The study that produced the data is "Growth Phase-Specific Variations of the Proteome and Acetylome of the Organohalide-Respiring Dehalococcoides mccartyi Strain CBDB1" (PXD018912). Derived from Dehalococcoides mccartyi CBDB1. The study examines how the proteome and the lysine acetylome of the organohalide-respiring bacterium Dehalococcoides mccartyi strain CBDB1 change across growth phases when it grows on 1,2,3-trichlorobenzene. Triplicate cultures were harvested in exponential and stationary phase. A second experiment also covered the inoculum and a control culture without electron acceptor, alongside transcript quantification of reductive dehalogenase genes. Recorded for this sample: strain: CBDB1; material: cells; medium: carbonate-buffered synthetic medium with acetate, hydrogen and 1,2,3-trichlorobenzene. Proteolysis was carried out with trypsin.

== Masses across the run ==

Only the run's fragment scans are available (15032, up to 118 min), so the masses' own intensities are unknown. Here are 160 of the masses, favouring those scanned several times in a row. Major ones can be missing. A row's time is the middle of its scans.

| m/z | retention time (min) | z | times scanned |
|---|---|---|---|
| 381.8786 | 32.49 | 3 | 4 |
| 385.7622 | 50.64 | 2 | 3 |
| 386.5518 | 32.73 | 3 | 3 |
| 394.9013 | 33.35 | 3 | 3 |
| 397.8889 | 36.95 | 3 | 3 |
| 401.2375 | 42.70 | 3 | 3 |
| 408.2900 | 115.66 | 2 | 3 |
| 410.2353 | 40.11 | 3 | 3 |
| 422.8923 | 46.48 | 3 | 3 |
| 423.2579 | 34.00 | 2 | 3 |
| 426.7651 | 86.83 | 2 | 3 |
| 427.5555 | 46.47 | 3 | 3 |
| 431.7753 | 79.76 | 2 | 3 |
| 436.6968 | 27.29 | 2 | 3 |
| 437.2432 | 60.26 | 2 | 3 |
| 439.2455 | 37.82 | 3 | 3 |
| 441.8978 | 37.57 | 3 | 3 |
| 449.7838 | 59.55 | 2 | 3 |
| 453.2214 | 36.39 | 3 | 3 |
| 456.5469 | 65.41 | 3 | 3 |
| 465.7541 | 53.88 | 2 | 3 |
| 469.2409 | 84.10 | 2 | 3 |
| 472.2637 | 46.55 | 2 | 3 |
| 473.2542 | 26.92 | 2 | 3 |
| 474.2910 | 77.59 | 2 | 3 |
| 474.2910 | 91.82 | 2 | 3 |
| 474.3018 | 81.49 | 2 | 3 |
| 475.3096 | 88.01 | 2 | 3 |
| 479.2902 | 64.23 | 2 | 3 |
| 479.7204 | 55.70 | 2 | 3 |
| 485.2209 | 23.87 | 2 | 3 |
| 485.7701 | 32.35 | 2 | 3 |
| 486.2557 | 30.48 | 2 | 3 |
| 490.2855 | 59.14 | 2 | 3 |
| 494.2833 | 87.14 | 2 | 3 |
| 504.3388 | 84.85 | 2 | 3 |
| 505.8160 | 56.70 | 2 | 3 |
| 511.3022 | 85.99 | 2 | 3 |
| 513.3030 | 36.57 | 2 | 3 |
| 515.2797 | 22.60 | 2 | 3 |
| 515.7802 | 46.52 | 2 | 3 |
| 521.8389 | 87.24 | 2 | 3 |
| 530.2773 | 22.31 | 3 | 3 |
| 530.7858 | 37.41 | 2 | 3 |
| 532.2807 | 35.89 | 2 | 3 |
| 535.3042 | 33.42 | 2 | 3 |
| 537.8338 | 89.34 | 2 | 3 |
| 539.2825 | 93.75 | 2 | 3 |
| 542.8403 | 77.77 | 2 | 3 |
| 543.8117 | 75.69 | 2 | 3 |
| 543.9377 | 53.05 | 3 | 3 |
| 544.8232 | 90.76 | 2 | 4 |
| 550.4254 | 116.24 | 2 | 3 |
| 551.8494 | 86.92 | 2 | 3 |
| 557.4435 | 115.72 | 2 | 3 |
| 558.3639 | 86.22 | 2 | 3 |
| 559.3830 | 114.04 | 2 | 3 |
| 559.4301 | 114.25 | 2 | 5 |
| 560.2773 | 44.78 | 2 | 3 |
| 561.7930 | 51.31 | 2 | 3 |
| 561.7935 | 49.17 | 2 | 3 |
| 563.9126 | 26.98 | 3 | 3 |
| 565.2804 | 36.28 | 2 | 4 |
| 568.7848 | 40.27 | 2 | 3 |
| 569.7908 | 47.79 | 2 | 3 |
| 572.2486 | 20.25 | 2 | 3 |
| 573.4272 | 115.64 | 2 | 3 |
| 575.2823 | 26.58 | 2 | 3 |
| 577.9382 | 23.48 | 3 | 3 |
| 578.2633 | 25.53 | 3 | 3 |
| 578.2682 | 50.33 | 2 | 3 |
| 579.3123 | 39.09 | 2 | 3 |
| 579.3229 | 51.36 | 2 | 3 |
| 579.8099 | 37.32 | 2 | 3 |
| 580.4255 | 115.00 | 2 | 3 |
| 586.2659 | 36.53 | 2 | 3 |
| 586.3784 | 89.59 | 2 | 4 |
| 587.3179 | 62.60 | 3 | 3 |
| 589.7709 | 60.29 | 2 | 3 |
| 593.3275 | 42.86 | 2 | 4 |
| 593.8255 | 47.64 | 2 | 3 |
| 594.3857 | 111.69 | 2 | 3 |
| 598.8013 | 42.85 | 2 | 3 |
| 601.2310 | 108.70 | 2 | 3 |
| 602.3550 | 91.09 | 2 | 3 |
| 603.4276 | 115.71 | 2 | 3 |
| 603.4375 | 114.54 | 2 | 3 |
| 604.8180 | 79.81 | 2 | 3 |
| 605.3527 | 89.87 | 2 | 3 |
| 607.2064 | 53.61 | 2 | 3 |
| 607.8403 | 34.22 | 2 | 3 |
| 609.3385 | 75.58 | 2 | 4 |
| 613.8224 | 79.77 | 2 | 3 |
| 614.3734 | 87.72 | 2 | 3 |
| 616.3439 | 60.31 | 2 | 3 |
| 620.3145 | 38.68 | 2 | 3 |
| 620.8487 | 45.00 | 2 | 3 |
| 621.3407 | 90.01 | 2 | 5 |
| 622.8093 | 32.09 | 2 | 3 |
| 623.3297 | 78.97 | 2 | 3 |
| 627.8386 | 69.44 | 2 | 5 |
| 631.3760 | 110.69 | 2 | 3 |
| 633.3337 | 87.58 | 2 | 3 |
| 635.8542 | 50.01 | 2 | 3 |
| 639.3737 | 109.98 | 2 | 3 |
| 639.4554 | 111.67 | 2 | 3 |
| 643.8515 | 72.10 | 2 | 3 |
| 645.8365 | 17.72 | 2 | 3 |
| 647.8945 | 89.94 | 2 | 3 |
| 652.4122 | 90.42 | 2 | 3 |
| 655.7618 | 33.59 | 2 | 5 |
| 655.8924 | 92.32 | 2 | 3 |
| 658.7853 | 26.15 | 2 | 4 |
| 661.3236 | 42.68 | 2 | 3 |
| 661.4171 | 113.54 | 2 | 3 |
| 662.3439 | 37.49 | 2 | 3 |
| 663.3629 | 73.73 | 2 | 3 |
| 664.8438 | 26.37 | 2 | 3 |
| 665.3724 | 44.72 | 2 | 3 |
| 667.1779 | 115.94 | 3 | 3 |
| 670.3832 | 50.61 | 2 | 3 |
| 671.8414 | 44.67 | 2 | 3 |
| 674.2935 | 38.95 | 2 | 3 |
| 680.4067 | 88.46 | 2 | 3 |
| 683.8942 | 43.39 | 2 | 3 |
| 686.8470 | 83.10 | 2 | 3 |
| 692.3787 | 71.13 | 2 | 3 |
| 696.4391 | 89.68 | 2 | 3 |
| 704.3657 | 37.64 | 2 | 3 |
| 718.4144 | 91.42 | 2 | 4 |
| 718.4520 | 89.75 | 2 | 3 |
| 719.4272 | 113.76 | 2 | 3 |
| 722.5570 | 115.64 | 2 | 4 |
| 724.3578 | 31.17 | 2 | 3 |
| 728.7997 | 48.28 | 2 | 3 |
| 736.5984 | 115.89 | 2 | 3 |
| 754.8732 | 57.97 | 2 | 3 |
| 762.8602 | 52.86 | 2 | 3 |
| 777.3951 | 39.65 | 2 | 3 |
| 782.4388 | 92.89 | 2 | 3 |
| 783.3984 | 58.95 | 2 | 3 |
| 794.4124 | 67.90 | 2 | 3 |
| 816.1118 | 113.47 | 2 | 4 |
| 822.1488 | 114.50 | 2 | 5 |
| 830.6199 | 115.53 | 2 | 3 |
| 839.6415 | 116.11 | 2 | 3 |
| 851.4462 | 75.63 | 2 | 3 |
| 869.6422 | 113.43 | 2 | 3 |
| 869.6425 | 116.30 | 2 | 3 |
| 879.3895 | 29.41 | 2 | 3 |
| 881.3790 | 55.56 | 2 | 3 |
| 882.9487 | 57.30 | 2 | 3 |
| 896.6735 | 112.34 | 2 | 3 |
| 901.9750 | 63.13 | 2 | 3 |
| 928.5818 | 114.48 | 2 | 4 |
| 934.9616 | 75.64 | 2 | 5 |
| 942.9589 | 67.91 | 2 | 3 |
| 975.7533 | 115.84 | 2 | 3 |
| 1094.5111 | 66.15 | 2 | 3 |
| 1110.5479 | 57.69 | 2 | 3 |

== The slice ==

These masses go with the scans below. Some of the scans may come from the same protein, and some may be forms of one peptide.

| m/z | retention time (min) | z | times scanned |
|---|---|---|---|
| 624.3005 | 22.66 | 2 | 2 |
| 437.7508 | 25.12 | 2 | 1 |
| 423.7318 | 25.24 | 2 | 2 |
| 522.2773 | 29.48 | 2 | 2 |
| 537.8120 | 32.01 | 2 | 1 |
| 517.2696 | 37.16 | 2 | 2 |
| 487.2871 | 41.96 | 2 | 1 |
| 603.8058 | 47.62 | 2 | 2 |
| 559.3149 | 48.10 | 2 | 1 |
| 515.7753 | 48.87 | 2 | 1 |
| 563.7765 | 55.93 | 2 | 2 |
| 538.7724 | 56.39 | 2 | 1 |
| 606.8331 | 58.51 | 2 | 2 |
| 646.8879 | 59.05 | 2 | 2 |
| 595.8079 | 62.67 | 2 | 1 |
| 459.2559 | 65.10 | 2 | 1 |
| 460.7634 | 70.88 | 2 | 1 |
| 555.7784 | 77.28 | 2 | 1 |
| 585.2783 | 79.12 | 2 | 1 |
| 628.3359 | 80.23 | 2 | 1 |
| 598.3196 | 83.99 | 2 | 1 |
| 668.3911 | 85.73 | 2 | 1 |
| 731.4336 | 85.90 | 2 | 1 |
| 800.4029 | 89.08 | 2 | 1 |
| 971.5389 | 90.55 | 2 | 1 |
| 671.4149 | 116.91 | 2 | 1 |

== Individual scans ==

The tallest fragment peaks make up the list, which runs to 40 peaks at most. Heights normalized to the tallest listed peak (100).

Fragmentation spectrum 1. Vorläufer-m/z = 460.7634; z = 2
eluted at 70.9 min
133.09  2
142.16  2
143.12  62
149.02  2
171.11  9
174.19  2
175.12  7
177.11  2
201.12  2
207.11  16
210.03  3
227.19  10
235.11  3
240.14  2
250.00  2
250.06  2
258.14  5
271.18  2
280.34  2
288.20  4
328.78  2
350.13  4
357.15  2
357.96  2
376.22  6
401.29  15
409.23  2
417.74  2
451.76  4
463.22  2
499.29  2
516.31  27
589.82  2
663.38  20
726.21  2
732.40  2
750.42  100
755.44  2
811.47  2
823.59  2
Peptide call: GISFDIIR - 99%
Peak annotations: 143.12 is a2 | 171.11 is b2 | 175.12 is y1 | 201.12 is internal-IS | 207.11 is internal-SF-CO | 235.11 is internal-SF | 240.14 is b3-H2O | 258.14 is b3 | 271.18 is y2-NH3 | 288.20 is y2 | 350.13 is internal-SFD | 401.29 is y3 | 451.76 is prec-H2O^2+ | 463.22 is internal-ISFD | 499.29 is y4-NH3 | 516.31 is y4 | 663.38 is y5 | 732.40 is y6-H2O | 750.42 is y6

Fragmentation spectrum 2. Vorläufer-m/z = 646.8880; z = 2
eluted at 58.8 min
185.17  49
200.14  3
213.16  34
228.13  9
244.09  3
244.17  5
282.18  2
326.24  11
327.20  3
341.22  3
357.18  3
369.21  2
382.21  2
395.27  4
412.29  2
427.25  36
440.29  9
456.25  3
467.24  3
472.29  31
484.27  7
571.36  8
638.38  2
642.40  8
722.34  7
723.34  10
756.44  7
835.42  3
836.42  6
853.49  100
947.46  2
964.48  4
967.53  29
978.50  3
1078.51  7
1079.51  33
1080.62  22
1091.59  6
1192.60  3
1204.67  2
Peptide call: VILNPNAVPISR - 99%
Peak annotations: 185.17 is a2 | 200.14 is internal-LN-CO | 213.16 is b2 | 228.13 is internal-LN | 326.24 is b3 | 341.22 is internal-ILN | 382.21 is internal-PNAV | 412.29 is a4 | 427.25 is y8^2+ | 440.29 is b4 | 472.29 is y4 | 484.27 is y9^2+ | 571.36 is y5 | 638.38 is prec-NH3^2+ | 642.40 is y6 | 756.44 is y7 | 853.49 is y8 | 967.53 is y9 | 1080.62 is y10
Probable second peptide in the scan: VIDQLSFDEPK (2+), giving 244.17 is y2 | 456.25 is b4 | 722.34 is y6 | 835.42 is y7 | 1078.51 is y9

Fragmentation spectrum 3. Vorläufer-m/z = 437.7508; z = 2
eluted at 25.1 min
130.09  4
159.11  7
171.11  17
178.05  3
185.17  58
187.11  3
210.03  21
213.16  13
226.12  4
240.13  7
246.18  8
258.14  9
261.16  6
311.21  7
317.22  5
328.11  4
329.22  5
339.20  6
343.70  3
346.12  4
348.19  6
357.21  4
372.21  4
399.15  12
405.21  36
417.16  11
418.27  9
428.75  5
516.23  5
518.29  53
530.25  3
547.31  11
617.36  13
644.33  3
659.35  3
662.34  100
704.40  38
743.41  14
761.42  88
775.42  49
Peptide call: IGSVIGSGGK - 90%
Peak annotations: 130.09 is y1-NH3 | 171.11 is b2 | 185.17 is internal-VI-CO | 187.11 is y2-NH3 | 213.16 is internal-VI | 240.13 is b3-H2O | 258.14 is b3 | 261.16 is y3 | 329.22 is a4 | 339.20 is b4-H2O | 343.70 is y8-H2O^2+ | 348.19 is y4 | 357.21 is b4 | 372.21 is y9-H2O^2+ | 405.21 is y5 | 428.75 is prec-H2O^2+ | 518.29 is y6 | 617.36 is y7 | 704.40 is y8 | 743.41 is y9-H2O | 761.42 is y9

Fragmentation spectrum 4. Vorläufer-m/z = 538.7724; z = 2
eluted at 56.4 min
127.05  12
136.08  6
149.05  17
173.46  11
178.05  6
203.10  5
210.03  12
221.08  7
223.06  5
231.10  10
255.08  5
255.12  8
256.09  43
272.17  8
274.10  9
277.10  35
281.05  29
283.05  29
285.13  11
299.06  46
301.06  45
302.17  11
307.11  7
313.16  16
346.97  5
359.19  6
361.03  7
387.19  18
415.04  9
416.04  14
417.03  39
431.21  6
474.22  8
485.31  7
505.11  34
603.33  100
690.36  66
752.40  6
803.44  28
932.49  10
Peptide call: [+43.0058]-TELSPYAPR - 90%
Peak annotations: 136.08 is immonium Y | 256.09 is b2-H2O | 272.17 is y2 | 274.10 is b2 | 302.17 is y5^2+ | 359.19 is a3 | 387.19 is b3 | 474.22 is b4 | 603.33 is y5 | 690.36 is y6 | 803.44 is y7 | 932.49 is y8

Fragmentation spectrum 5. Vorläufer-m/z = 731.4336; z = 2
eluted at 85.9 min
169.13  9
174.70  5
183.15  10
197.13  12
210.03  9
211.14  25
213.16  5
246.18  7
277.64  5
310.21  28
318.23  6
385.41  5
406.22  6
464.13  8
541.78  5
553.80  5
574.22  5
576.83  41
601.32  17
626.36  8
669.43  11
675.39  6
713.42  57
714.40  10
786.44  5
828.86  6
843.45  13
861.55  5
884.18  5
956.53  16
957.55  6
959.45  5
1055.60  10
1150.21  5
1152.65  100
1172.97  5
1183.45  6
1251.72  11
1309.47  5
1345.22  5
Peptide call: LPVPVLEIPEEVK - 99%
Peak annotations: 169.13 is internal-PV-CO | 183.15 is a2 | 197.13 is internal-PV | 211.14 is b2 | 213.16 is internal-VL | 246.18 is y2 | 310.21 is b3 | 576.83 is y10^2+ | 601.32 is y5 | 626.36 is y11^2+ | 714.40 is y6 | 843.45 is y7 | 861.55 is b8 | 956.53 is y8 | 1055.60 is y9 | 1152.65 is y10 | 1251.72 is y11

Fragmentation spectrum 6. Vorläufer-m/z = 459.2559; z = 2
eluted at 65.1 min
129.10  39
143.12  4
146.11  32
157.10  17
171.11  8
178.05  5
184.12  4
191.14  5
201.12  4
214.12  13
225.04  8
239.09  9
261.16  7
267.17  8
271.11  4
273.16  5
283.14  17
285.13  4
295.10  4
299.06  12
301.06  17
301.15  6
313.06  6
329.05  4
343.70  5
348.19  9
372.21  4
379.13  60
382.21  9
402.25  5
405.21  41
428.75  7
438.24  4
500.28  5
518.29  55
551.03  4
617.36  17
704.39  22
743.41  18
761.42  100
Relative to scan 3, the neutral mass is about 43.01 Da heavier. Recurring here: that scan's y3, y4, y5, y6, y7, y8 and y9. Moved by the same mass: that scan's b2 to 214.12, b3 to 301.15.
Peptide call: [+43.0058]-IGSVIGSGGK - 85%
Peak annotations: 129.10 is a1 | 143.12 is internal-IG-CO | 157.10 is b1 | 171.11 is internal-IG | 214.12 is b2 | 261.16 is y3 | 273.16 is a3 | 283.14 is b3-H2O | 301.15 is b3 | 343.70 is y8-H2O^2+ | 348.19 is y4 | 372.21 is y9-H2O^2+ | 382.21 is b4-H2O | 405.21 is y5 | 500.28 is y6-H2O | 518.29 is y6 | 617.36 is y7 | 704.39 is y8 | 743.41 is y9-H2O | 761.42 is y9

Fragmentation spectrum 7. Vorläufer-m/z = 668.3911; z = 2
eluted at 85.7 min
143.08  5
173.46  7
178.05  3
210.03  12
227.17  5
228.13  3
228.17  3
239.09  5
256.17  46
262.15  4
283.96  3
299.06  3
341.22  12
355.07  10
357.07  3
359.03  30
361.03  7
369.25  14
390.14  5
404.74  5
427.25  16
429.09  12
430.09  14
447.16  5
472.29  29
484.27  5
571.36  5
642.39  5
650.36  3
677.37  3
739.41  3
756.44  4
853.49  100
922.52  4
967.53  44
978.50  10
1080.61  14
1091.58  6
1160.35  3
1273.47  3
Against scan 2, this peptide measures about 43.01 Da heavier. Recurring here: scan 2's y5, y6, y7, y8, y8^2+, y9, y9^2+ and y10. Shifted by that mass: that scan's b2 to 256.17, b3 to 369.25.
Peptide call: [+43.0058]-VILNPNAVPISR - 85%
Peak annotations: 143.08 is b1 | 227.17 is internal-IL | 228.13 is internal-LN | 228.17 is a2 | 256.17 is b2 | 262.15 is y2 | 341.22 is internal-ILN | 369.25 is b3 | 427.25 is y8^2+ | 472.29 is y4 | 484.27 is y9^2+ | 571.36 is y5 | 642.39 is y6 | 739.41 is y7-NH3 | 756.44 is y7 | 853.49 is y8 | 967.53 is y9 | 1080.61 is y10

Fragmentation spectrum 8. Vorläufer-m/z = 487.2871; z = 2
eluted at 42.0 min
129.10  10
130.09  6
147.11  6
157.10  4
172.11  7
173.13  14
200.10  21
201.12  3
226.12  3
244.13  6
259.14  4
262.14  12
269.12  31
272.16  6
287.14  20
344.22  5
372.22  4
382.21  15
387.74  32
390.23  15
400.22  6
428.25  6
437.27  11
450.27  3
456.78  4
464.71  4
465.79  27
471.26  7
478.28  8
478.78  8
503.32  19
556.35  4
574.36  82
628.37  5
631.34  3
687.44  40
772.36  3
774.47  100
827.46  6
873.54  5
Peptide call: QASILAKDK - 80%; else QASIALKDK - 15%
The order of two neighbouring residues is in doubt.
Peak annotations, assuming the first: 129.10 is y1-H2O | 130.09 is y1-NH3 | 147.11 is y1 | 172.11 is a2 | 173.13 is internal-SI-CO | 200.10 is b2 | 201.12 is internal-SI | 244.13 is y2-H2O | 259.14 is a3 | 262.14 is y2 | 269.12 is b3-H2O | 272.16 is internal-ASI | 287.14 is b3 | 344.22 is y6^2+ | 372.22 is y3-H2O | 382.21 is b4-H2O | 387.74 is y7^2+ | 390.23 is y3 | 400.22 is b4 | 428.25 is internal-LAKD | 478.28 is prec-H2O^2+ | 478.78 is prec-NH3^2+ | 556.35 is y5-H2O | 574.36 is y5 | 687.44 is y6 | 774.47 is y7 | 827.46 is b8

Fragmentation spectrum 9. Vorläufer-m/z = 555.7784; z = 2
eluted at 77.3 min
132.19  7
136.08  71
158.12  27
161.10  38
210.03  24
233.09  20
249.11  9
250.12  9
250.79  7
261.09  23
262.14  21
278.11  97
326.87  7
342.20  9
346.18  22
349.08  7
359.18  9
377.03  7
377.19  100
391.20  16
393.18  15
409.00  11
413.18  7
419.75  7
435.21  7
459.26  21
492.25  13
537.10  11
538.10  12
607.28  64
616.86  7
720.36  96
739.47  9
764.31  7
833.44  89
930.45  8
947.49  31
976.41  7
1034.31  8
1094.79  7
Peptide call: YNILDVMDK - 99%
Peak annotations: 136.08 is immonium Y | 250.12 is a2 | 261.09 is b2-NH3 | 262.14 is y2 | 278.11 is b2 | 342.20 is internal-ILD | 391.20 is b3 | 393.18 is y3 | 492.25 is y4 | 607.28 is y5 | 720.36 is y6 | 833.44 is y7 | 930.45 is y8-NH3 | 947.49 is y8

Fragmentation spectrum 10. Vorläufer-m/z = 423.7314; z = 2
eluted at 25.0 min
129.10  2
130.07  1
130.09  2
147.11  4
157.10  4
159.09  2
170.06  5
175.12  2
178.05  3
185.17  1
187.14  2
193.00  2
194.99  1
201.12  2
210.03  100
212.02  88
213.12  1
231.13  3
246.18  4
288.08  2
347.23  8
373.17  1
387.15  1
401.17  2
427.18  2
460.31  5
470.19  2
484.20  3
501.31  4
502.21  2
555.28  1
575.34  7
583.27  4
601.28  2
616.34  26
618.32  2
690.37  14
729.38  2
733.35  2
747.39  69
Peptide call: VGDDITVK - 99%
Peak annotations: 129.10 is a2 | 130.09 is y1-NH3 | 147.11 is y1 | 157.10 is b2 | 246.18 is y2 | 288.08 is internal-GDD | 347.23 is y3 | 387.15 is b4 | 401.17 is internal-GDDI | 460.31 is y4 | 575.34 is y5 | 583.27 is b6-H2O | 601.28 is b6 | 690.37 is y6 | 729.38 is y7-H2O | 747.39 is y7

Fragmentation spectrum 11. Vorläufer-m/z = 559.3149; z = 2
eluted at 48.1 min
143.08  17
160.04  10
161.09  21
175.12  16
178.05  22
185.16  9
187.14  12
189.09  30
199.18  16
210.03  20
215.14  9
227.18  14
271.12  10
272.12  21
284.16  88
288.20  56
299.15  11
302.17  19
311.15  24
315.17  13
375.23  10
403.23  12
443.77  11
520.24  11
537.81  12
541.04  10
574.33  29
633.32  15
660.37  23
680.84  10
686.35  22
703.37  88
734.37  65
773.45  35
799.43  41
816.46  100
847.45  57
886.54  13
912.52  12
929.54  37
Peptide call: STILEK[+43.0058]DIR - 90%
Peak annotations: 161.09 is a2 | 175.12 is y1 | 187.14 is internal-TI-CO | 189.09 is b2 | 199.18 is internal-IL-CO | 215.14 is internal-TI | 227.18 is internal-IL | 284.16 is b3-H2O | 288.20 is y2 | 302.17 is b3 | 403.23 is y3 | 574.33 is y4 | 686.35 is y5-NH3 | 703.37 is y5 | 799.43 is y6-NH3 | 816.46 is y6 | 912.52 is y7-NH3 | 929.54 is y7

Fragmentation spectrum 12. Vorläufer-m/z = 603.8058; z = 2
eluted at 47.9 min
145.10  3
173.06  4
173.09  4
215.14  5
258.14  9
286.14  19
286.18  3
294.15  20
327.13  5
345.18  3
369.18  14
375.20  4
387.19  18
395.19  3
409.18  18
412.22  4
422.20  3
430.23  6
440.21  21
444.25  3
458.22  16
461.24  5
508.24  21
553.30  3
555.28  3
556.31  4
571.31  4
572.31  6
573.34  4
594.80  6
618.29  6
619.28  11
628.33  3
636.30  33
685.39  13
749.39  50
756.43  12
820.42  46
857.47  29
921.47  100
Peptide call: DGITAIQVDM[+15.9949]K - 99%
Peak annotations: 145.10 is internal-TA-CO | 173.06 is b2 | 173.09 is internal-TA | 215.14 is internal-IT | 258.14 is a3 | 286.14 is b3 | 286.18 is internal-ITA | 294.15 is y2 | 345.18 is y3-CH4SO | 369.18 is b4-H2O | 375.20 is y6^2+ | 387.19 is b4 | 409.18 is y3 | 430.23 is a5 | 440.21 is b5-H2O | 444.25 is y4-CH4SO | 458.22 is b5 | 461.24 is y8^2+ | 508.24 is y4 | 553.30 is b6-H2O | 571.31 is b6 | 572.31 is y5-CH4SO | 594.80 is prec-H2O^2+ | 618.29 is y5-H2O | 619.28 is y5-NH3 | 636.30 is y5 | 685.39 is y6-CH4SO | 749.39 is y6 | 756.43 is y7-CH4SO | 820.42 is y7 | 857.47 is y8-CH4SO | 921.47 is y8

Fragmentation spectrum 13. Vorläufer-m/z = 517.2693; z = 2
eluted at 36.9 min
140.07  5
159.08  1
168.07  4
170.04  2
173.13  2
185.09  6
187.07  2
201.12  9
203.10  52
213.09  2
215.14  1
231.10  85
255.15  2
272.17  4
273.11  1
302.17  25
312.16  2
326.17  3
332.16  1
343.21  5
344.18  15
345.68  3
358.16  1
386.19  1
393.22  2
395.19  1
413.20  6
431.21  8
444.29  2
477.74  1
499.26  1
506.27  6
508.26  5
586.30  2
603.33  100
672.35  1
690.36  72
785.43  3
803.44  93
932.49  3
Relative to scan 4, this peptide measures about 43.01 Da lighter. Recurring here: scan 4's y2, y5, y5^2+, y6, y7 and y8. Moved by the same mass: scan 4's b2 to 231.10, b3 to 344.18, b4 to 431.21.
Peptide call: TELSPYAPR - 99%
Peak annotations: 173.13 is internal-LS-CO | 185.09 is internal-SP | 201.12 is internal-LS | 203.10 is a2 | 213.09 is b2-H2O | 231.10 is b2 | 255.15 is y2-NH3 | 272.17 is y2 | 302.17 is y5^2+ | 326.17 is b3-H2O | 332.16 is internal-PYA | 343.21 is y3 | 344.18 is b3 | 345.68 is y6^2+ | 393.22 is y7-H2O^2+ | 413.20 is b4-H2O | 431.21 is b4 | 506.27 is y4 | 508.26 is prec-H2O^2+ | 586.30 is y5-NH3 | 603.33 is y5 | 672.35 is y6-H2O | 690.36 is y6 | 785.43 is y7-H2O | 803.44 is y7 | 932.49 is y8

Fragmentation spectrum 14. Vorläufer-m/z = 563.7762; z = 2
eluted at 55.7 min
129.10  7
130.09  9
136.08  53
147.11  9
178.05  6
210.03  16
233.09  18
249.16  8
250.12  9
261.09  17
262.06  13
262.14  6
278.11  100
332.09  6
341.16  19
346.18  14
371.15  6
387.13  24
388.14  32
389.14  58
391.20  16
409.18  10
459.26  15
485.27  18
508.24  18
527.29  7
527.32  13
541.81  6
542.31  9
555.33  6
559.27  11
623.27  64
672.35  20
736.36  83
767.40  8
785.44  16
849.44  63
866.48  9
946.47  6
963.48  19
Relative to scan 9, the neutral mass is about 16.00 Da heavier. Shared peaks include scan 9's b2, b3 and y2. Moved by the same mass: that scan's y3 to 409.18, y4 to 508.24, y5 to 623.27, y6 to 736.36, y7 to 849.44.
Peptide call: YNILDVM[+15.9949]DK - 99%
Peak annotations: 129.10 is y1-H2O | 130.09 is y1-NH3 | 136.08 is immonium Y | 147.11 is y1 | 250.12 is a2 | 261.09 is b2-NH3 | 262.14 is y2 | 278.11 is b2 | 391.20 is b3 | 409.18 is y3 | 508.24 is y4 | 559.27 is y5-CH4SO | 623.27 is y5 | 672.35 is y6-CH4SO | 736.36 is y6 | 785.44 is y7-CH4SO | 849.44 is y7 | 963.48 is y8

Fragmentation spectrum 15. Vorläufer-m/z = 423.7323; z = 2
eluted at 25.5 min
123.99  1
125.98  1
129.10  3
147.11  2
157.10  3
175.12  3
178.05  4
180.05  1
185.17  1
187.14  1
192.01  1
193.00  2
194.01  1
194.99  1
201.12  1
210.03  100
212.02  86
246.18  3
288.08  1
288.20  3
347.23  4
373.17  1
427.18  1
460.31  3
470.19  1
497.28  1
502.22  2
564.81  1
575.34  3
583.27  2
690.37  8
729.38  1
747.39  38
The same precursor as scan 10. Shared peaks include scan 10's b2, y1, y2, y3, y4, y5, y6 and y7.
Peptide call: VGDDITVK - 99%
Peak annotations: 129.10 is a2 | 147.11 is y1 | 157.10 is b2 | 246.18 is y2 | 288.08 is internal-GDD | 347.23 is y3 | 460.31 is y4 | 575.34 is y5 | 583.27 is b6-H2O | 690.37 is y6 | 729.38 is y7-H2O | 747.39 is y7

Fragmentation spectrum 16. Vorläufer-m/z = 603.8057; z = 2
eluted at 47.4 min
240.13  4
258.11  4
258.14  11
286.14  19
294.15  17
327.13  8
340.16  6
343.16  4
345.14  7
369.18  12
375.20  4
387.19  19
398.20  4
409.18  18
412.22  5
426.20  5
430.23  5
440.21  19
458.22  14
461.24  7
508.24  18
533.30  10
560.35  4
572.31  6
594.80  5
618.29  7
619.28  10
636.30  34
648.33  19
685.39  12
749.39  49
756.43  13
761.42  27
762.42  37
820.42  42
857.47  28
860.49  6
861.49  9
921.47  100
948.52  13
The same precursor as scan 12. Shared peaks include scan 12's y3, y4, y5, y6, y6^2+, y7, y8 and y8^2+.
Peptide call: DGITAIQVDM[+15.9949]K - 99%
Peak annotations: 258.14 is a3 | 286.14 is b3 | 294.15 is y2 | 343.16 is internal-QVD | 369.18 is b4-H2O | 375.20 is y6^2+ | 387.19 is b4 | 409.18 is y3 | 430.23 is a5 | 440.21 is b5-H2O | 458.22 is b5 | 461.24 is y8^2+ | 508.24 is y4 | 572.31 is y5-CH4SO | 594.80 is prec-H2O^2+ | 618.29 is y5-H2O | 619.28 is y5-NH3 | 636.30 is y5 | 685.39 is y6-CH4SO | 749.39 is y6 | 756.43 is y7-CH4SO | 820.42 is y7 | 857.47 is y8-CH4SO | 921.47 is y8
Probable second peptide in the scan: AGESVLDSVATR (2+), giving 258.11 is b3 | 345.14 is b4 | 533.30 is y5 | 648.33 is y6 | 761.42 is y7 | 860.49 is y8

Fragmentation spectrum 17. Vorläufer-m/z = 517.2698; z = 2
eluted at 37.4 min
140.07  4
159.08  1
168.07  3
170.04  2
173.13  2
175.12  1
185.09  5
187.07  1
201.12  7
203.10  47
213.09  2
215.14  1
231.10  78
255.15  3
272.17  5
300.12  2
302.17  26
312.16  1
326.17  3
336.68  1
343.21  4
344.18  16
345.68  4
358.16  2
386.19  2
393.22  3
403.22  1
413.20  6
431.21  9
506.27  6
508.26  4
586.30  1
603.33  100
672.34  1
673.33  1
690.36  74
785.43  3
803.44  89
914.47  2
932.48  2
The same precursor as scan 13. Recurring here: that scan's y3, y4, y5, y5^2+, y6, y6^2+, y7 and y8.
Peptide call: TELSPYAPR - 99%
Peak annotations: 173.13 is internal-LS-CO | 175.12 is y1 | 185.09 is internal-SP | 201.12 is internal-LS | 203.10 is a2 | 213.09 is b2-H2O | 231.10 is b2 | 255.15 is y2-NH3 | 272.17 is y2 | 302.17 is y5^2+ | 326.17 is b3-H2O | 336.68 is y6-H2O^2+ | 343.21 is y3 | 344.18 is b3 | 345.68 is y6^2+ | 393.22 is y7-H2O^2+ | 403.22 is a4 | 413.20 is b4-H2O | 431.21 is b4 | 506.27 is y4 | 508.26 is prec-H2O^2+ | 586.30 is y5-NH3 | 603.33 is y5 | 672.34 is y6-H2O | 673.33 is y6-NH3 | 690.36 is y6 | 785.43 is y7-H2O | 803.44 is y7 | 914.47 is y8-H2O | 932.48 is y8

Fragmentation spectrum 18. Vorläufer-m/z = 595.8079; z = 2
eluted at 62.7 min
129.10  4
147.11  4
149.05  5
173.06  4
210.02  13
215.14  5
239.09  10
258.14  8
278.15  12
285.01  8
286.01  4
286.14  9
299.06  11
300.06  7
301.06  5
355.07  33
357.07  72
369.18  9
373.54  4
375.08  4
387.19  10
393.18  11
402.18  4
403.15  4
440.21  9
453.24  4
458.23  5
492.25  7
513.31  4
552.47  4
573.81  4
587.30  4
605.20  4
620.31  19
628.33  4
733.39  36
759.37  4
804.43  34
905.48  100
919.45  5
Relative to scan 16, the neutral mass is about 16.00 Da lighter. Recurring here: scan 16's b3, b4 and b5. Moved by the same mass: that scan's y2 to 278.15, y3 to 393.18, y4 to 492.25, y5 to 620.31, y6 to 733.39.
Peptide call: DGITAIQVDMK - 99%
Peak annotations: 129.10 is y1-H2O | 147.11 is y1 | 173.06 is b2 | 215.14 is internal-IT | 258.14 is a3 | 278.15 is y2 | 286.14 is b3 | 369.18 is b4-H2O | 387.19 is b4 | 393.18 is y3 | 440.21 is b5-H2O | 453.24 is y8^2+ | 458.23 is b5 | 492.25 is y4 | 587.30 is prec-NH3^2+ | 620.31 is y5 | 733.39 is y6 | 804.43 is y7 | 905.48 is y8

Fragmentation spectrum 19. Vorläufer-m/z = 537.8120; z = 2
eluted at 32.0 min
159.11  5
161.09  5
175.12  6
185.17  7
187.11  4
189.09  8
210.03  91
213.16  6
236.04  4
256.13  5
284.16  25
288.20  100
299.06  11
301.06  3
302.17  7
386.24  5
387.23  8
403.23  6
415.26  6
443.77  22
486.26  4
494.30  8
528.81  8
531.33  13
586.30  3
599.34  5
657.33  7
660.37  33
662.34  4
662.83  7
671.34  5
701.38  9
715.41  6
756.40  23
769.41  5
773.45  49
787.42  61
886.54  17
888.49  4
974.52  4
Compared with scan 11, the neutral mass is about 43.01 Da lighter. Recurring here: scan 11's b2, b3, y1, y2 and y3. Moved by the same mass: that scan's y4 to 531.33, y5 to 660.37, y6 to 773.45, y7 to 886.54.
Peptide call: STILEKDIR - 99%
Peak annotations: 161.09 is a2 | 175.12 is y1 | 189.09 is b2 | 284.16 is b3-H2O | 288.20 is y2 | 302.17 is b3 | 387.23 is y6^2+ | 403.23 is y3 | 415.26 is b4 | 443.77 is y7^2+ | 486.26 is internal-LEKD | 494.30 is y8^2+ | 528.81 is prec-H2O^2+ | 531.33 is y4 | 660.37 is y5 | 769.41 is b7-H2O | 773.45 is y6 | 787.42 is b7 | 886.54 is y7

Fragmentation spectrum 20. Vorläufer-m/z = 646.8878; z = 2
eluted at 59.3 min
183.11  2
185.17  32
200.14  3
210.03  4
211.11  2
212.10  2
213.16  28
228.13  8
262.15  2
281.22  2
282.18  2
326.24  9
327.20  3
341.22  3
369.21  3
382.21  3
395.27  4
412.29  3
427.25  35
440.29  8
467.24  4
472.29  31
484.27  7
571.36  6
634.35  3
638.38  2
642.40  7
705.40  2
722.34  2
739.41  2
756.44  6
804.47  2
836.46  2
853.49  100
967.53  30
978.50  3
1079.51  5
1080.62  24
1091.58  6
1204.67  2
Same precursor as scan 2. The peaks in common include scan 2's y5, y6, y7, y8, y8^2+, y9, y9^2+ and y10.
Peptide call: VILNPNAVPISR - 99%
Peak annotations: 185.17 is a2 | 200.14 is internal-LN-CO | 212.10 is internal-NP | 213.16 is b2 | 228.13 is internal-LN | 262.15 is y2 | 326.24 is b3 | 341.22 is internal-ILN | 382.21 is internal-PNAV | 412.29 is a4 | 427.25 is y8^2+ | 440.29 is b4 | 472.29 is y4 | 484.27 is y9^2+ | 571.36 is y5 | 634.35 is b6-NH3 | 638.38 is prec-NH3^2+ | 642.40 is y6 | 705.40 is b7-NH3 | 739.41 is y7-NH3 | 756.44 is y7 | 804.47 is b8-NH3 | 836.46 is y8-NH3 | 853.49 is y8 | 967.53 is y9 | 1080.62 is y10

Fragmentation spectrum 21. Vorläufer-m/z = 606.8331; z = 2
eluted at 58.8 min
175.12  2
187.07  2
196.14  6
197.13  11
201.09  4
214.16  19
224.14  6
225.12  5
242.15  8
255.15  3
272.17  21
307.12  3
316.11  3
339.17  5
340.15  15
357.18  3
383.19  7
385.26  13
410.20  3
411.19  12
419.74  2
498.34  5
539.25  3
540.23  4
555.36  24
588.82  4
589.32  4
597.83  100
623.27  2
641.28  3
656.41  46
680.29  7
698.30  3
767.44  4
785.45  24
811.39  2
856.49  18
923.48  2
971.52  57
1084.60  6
Peptide call: QLDAETGLLPR - 50%; else QLDAETGILPR - 50%
Leucine and isoleucine cannot be told apart here.
Peak annotations, assuming the first: 175.12 is y1 | 187.07 is internal-DA | 201.09 is internal-AE | 214.16 is a2 | 224.14 is b2-H2O | 225.12 is b2-NH3 | 242.15 is b2 | 255.15 is y2-NH3 | 272.17 is y2 | 316.11 is internal-DAE | 339.17 is b3-H2O | 340.15 is b3-NH3 | 357.18 is b3 | 385.26 is y3 | 410.20 is b4-H2O | 411.19 is b4-NH3 | 419.74 is y8-H2O^2+ | 498.34 is y4 | 539.25 is b5-H2O | 540.23 is b5-NH3 | 555.36 is y5 | 597.83 is prec-H2O^2+ | 641.28 is b6-NH3 | 656.41 is y6 | 698.30 is b7-NH3 | 767.44 is y7-H2O | 785.45 is y7 | 811.39 is b8-NH3 | 856.49 is y8 | 923.48 is b9-H2O | 971.52 is y9 | 1084.60 is y10

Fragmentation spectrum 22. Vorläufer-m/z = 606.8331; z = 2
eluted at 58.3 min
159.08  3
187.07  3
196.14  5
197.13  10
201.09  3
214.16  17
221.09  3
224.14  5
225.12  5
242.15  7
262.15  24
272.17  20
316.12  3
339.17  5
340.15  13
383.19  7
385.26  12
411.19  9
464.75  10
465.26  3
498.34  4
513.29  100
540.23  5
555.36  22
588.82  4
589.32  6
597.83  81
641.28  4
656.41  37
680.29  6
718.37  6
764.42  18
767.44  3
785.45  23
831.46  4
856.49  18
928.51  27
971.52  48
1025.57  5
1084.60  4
Peptide call: QLDAETGLLPR - 50%; else QLDAETGILPR - 50%
Leucine and isoleucine cannot be told apart here.
Peak annotations, assuming the first: 159.08 is internal-TG | 187.07 is internal-DA | 201.09 is internal-AE | 214.16 is a2 | 224.14 is b2-H2O | 225.12 is b2-NH3 | 242.15 is b2 | 272.17 is y2 | 316.12 is internal-DAE | 339.17 is b3-H2O | 340.15 is b3-NH3 | 385.26 is y3 | 411.19 is b4-NH3 | 498.34 is y4 | 540.23 is b5-NH3 | 555.36 is y5 | 597.83 is prec-H2O^2+ | 641.28 is b6-NH3 | 656.41 is y6 | 767.44 is y7-H2O | 785.45 is y7 | 856.49 is y8 | 971.52 is y9 | 1084.60 is y10

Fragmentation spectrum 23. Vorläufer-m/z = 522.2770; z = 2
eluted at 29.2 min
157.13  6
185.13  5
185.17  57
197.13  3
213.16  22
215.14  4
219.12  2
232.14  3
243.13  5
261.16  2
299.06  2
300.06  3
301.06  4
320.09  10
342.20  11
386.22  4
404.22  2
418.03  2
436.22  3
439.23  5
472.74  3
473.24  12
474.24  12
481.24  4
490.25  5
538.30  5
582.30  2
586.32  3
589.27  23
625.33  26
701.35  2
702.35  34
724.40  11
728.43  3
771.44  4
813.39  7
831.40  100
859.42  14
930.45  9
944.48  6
Peptide call: VIEIDNQGR - 99%
Peak annotations: 185.17 is a2 | 213.16 is b2 | 215.14 is internal-IE-CO | 232.14 is y2 | 243.13 is internal-IE | 342.20 is b3 | 472.74 is y8^2+ | 474.24 is y4 | 589.27 is y5 | 702.35 is y6 | 813.39 is y7-H2O | 831.40 is y7 | 944.48 is y8

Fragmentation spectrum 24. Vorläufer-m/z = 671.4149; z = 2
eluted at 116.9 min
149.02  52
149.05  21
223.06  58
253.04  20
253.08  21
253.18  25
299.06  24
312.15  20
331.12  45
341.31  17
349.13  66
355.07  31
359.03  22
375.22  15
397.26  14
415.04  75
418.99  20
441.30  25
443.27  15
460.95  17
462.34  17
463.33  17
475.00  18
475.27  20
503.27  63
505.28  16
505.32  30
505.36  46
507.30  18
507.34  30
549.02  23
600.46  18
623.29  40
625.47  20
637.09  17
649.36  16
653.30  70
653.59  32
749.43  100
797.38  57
Peptide call: no peptide assigned

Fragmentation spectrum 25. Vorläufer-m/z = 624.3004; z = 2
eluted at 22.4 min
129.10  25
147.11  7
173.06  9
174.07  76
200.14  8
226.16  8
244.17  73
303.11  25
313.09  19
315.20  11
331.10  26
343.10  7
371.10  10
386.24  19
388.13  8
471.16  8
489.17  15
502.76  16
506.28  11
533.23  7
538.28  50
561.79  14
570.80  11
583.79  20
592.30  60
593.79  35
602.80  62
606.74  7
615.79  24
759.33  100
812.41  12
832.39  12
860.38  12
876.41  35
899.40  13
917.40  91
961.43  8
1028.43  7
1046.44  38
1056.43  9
Peptide call: no confident match

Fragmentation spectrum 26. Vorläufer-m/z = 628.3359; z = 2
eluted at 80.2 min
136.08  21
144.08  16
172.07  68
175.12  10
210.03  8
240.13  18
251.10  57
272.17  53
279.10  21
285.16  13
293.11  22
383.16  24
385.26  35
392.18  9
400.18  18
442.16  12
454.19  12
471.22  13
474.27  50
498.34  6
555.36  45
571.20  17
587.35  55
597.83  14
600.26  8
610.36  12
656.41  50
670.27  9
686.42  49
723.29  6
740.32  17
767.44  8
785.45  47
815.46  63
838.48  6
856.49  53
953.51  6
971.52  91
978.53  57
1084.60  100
Peptide call: [+43.0058]-QLDAETGLLPR - 45%; else [+43.0058]-QLDAETGILPR - 45%
Leucine and isoleucine cannot be told apart here.
Peak annotations, assuming the first: 144.08 is a1 | 172.07 is b1 | 175.12 is y1 | 272.17 is y2 | 285.16 is b2 | 383.16 is b3-NH3 | 385.26 is y3 | 400.18 is b3 | 454.19 is b4-NH3 | 471.22 is b4 | 498.34 is y4 | 555.36 is y5 | 600.26 is b5 | 656.41 is y6 | 740.32 is b7-H2O | 767.44 is y7-H2O | 785.45 is y7 | 838.48 is y8-H2O | 856.49 is y8 | 953.51 is y9-H2O | 971.52 is y9 | 1084.60 is y10

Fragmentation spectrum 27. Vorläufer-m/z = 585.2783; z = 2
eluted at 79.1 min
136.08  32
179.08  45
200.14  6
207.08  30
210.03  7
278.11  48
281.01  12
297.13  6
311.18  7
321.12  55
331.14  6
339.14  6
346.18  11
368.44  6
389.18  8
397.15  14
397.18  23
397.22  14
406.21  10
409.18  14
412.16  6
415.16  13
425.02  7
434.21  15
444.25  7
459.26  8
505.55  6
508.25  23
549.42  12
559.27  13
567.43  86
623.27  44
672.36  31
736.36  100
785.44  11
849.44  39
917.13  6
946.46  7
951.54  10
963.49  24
Compared with scan 14, the neutral mass is about 43.00 Da heavier. The peaks in common include that scan's y3, y4, y5, y6, y7 and y8. Moved by the same mass: scan 14's b2 to 321.12, b3 to 434.21.
Peptide call: [+43.0058]-YNILDVM[+15.9949]DK - 85%
Peak annotations: 136.08 is immonium Y | 179.08 is a1 | 207.08 is b1 | 321.12 is b2 | 406.21 is a3 | 409.18 is y3 | 434.21 is b3 | 444.25 is y4-CH4SO | 508.25 is y4 | 559.27 is y5-CH4SO | 623.27 is y5 | 672.36 is y6-CH4SO | 736.36 is y6 | 785.44 is y7-CH4SO | 849.44 is y7 | 946.46 is y8-NH3 | 963.49 is y8

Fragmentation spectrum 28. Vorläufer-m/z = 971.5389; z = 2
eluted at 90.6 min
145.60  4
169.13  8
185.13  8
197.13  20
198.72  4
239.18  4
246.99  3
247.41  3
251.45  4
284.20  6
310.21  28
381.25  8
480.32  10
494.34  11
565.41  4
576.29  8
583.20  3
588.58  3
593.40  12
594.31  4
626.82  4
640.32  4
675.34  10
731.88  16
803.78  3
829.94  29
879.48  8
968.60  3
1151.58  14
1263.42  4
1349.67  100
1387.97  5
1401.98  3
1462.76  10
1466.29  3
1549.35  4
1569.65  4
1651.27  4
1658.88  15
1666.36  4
Peptide call: ALVPVLPTPEEFPYTIR - 90%
Peak annotations: 169.13 is internal-VP-CO | 185.13 is b2 | 197.13 is internal-VP | 284.20 is b3 | 310.21 is internal-LVP | 381.25 is b4 | 480.32 is b5 | 565.41 is a6 | 576.29 is y9^2+ | 593.40 is b6 | 626.82 is y10^2+ | 675.34 is y11^2+ | 731.88 is y12^2+ | 829.94 is y14^2+ | 879.48 is y15^2+ | 1151.58 is y9 | 1349.67 is y11 | 1462.76 is y12 | 1658.88 is y14

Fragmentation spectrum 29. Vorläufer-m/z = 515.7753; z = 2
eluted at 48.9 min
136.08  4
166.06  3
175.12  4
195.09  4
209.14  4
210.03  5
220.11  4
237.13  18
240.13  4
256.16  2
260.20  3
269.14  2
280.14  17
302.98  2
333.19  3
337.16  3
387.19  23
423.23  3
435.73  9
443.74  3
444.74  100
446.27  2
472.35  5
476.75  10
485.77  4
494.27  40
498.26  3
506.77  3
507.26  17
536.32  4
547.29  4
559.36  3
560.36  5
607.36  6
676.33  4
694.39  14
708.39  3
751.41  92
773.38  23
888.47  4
Peptide call: [+43.0058]-VHGSALFTR - 90%
Peak annotations: 175.12 is y1 | 195.09 is internal-HG | 280.14 is b2 | 337.16 is b3 | 423.23 is y3 | 435.73 is y8-H2O^2+ | 444.74 is y8^2+ | 506.77 is prec-H2O^2+ | 507.26 is prec-NH3^2+ | 536.32 is y4 | 607.36 is y5 | 694.39 is y6 | 751.41 is y7 | 888.47 is y8

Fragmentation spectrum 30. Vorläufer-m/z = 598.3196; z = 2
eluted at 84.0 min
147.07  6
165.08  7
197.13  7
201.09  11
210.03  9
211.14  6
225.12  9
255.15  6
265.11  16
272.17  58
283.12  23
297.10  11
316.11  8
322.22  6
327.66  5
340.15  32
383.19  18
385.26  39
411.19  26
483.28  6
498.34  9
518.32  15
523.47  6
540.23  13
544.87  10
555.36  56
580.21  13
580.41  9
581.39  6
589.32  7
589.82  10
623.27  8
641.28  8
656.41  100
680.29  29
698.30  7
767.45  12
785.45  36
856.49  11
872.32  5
Peptide call: [-17.0265]-QLDAETGLLPR - 50%; else [-17.0265]-QLDAETGILPR - 50%
Leucine and isoleucine cannot be told apart here.
Peak annotations, assuming the first: 197.13 is a2 | 201.09 is internal-AE | 211.14 is internal-LP | 225.12 is b2 | 255.15 is y2-NH3 | 272.17 is y2 | 316.11 is internal-DAE | 340.15 is b3 | 383.19 is a4 | 385.26 is y3 | 411.19 is b4 | 498.34 is y4 | 540.23 is b5 | 555.36 is y5 | 589.32 is prec-H2O^2+ | 589.82 is prec-H2O^2+ M+1 | 623.27 is b6-H2O | 641.28 is b6 | 656.41 is y6 | 680.29 is b7-H2O | 698.30 is b7 | 767.45 is y7-H2O | 785.45 is y7 | 856.49 is y8

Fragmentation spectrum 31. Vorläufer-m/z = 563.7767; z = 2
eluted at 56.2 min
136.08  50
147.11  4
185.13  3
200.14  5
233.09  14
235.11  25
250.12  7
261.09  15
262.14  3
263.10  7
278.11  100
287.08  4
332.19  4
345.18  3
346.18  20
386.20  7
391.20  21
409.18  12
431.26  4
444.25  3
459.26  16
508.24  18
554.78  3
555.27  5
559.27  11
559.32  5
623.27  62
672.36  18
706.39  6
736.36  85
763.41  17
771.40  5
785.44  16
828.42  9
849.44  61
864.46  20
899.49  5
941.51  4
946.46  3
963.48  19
The same precursor as scan 14. Recurring here: scan 14's y1, y2, y3, y4, y5, y6, y7 and y8.
Peptide call: YNILDVM[+15.9949]DK - 99%
Peak annotations: 136.08 is immonium Y | 147.11 is y1 | 250.12 is a2 | 261.09 is b2-NH3 | 262.14 is y2 | 278.11 is b2 | 345.18 is y3-CH4SO | 391.20 is b3 | 409.18 is y3 | 444.25 is y4-CH4SO | 508.24 is y4 | 554.78 is prec-H2O^2+ | 555.27 is prec-NH3^2+ | 559.27 is y5-CH4SO | 623.27 is y5 | 672.36 is y6-CH4SO | 736.36 is y6 | 785.44 is y7-CH4SO | 849.44 is y7 | 899.49 is y8-CH4SO | 946.46 is y8-NH3 | 963.48 is y8

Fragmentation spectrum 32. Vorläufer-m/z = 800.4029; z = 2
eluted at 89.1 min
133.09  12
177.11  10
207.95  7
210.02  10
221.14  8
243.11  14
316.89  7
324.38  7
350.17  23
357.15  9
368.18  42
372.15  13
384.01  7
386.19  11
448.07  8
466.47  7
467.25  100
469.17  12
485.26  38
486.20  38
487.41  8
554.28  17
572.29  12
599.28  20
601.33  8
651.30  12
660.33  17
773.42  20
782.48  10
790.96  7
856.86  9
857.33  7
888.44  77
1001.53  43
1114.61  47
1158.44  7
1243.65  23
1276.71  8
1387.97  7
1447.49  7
Peptide call: [+43.0058]-ANQELIDLQDEIR - 80%
Peak annotations: 243.11 is internal-NQ | 357.15 is b3 | 372.15 is internal-NQE | 469.17 is b4-NH3 | 486.20 is b4 | 599.28 is b5 | 660.33 is y5 | 773.42 is y6 | 888.44 is y7 | 1001.53 is y8 | 1114.61 is y9 | 1243.65 is y10

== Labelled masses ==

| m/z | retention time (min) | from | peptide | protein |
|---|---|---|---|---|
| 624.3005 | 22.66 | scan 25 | unknown | - |
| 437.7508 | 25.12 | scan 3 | IGSVIGSGGK | pnp |
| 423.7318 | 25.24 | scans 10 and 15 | VGDDITVK | pnp |
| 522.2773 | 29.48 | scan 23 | VIEIDNQGR | pnp |
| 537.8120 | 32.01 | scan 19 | STILEKDIR | pnp |
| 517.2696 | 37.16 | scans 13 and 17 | TELSPYAPR | pnp |
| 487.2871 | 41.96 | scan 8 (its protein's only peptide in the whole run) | QASILAKDK (uncertain) | histidine kinase (A0A916KMQ0), if the peptide is right (rests on one peptide) |
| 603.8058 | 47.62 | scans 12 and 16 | DGITAIQVDM[+15.9949]K | pnp |
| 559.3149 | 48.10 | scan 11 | STILEK[+43.0058]DIR | pnp |
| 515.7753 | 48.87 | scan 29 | [+43.0058]-VHGSALFTR | pnp |
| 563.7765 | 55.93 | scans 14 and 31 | YNILDVM[+15.9949]DK | pnp |
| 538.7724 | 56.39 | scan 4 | [+43.0058]-TELSPYAPR | pnp |
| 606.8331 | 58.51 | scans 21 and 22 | QLDAETGLLPR (I or L uncertain) | pnp |
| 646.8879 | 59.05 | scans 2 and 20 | VILNPNAVPISR | pnp |
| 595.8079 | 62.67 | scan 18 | DGITAIQVDMK | pnp |
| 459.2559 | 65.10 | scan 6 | [+43.0058]-IGSVIGSGGK | pnp |
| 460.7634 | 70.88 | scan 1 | GISFDIIR | pnp |
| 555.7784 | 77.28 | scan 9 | YNILDVMDK | pnp |
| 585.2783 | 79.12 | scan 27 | [+43.0058]-YNILDVM[+15.9949]DK | pnp |
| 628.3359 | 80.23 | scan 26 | [+43.0058]-QLDAETGLLPR (I or L uncertain) | pnp |
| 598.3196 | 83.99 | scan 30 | [-17.0265]-QLDAETGLLPR (I or L uncertain) | pnp |
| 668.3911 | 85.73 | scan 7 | [+43.0058]-VILNPNAVPISR | pnp |
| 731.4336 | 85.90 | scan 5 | LPVPVLEIPEEVK | pnp |
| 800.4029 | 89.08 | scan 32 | [+43.0058]-ANQELIDLQDEIR (uncertain) | pnp, if the peptide is right |
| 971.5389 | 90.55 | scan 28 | ALVPVLPTPEEFPYTIR | pnp |
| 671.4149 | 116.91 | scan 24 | unknown | - |

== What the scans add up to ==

- Scans 1, 2, 3, 4, 5, 6, 7, 9, 10, 11, 12, 13, 14, 15, 16, 17, 18, 19, 20, 21, 22, 23, 26, 27, 28, 29, 30 and 31: 13 peptides of Polyribonucleotide nucleotidyltransferase (pnp, Q3ZXV6). These scans cover residues 231-243, 304-312, 323-342, 407-423, 498-508, 511-518, 529-537, 544-552, 563-572, 666-682 and 689-700 of its 720 residues. Scan 32 may belong here too.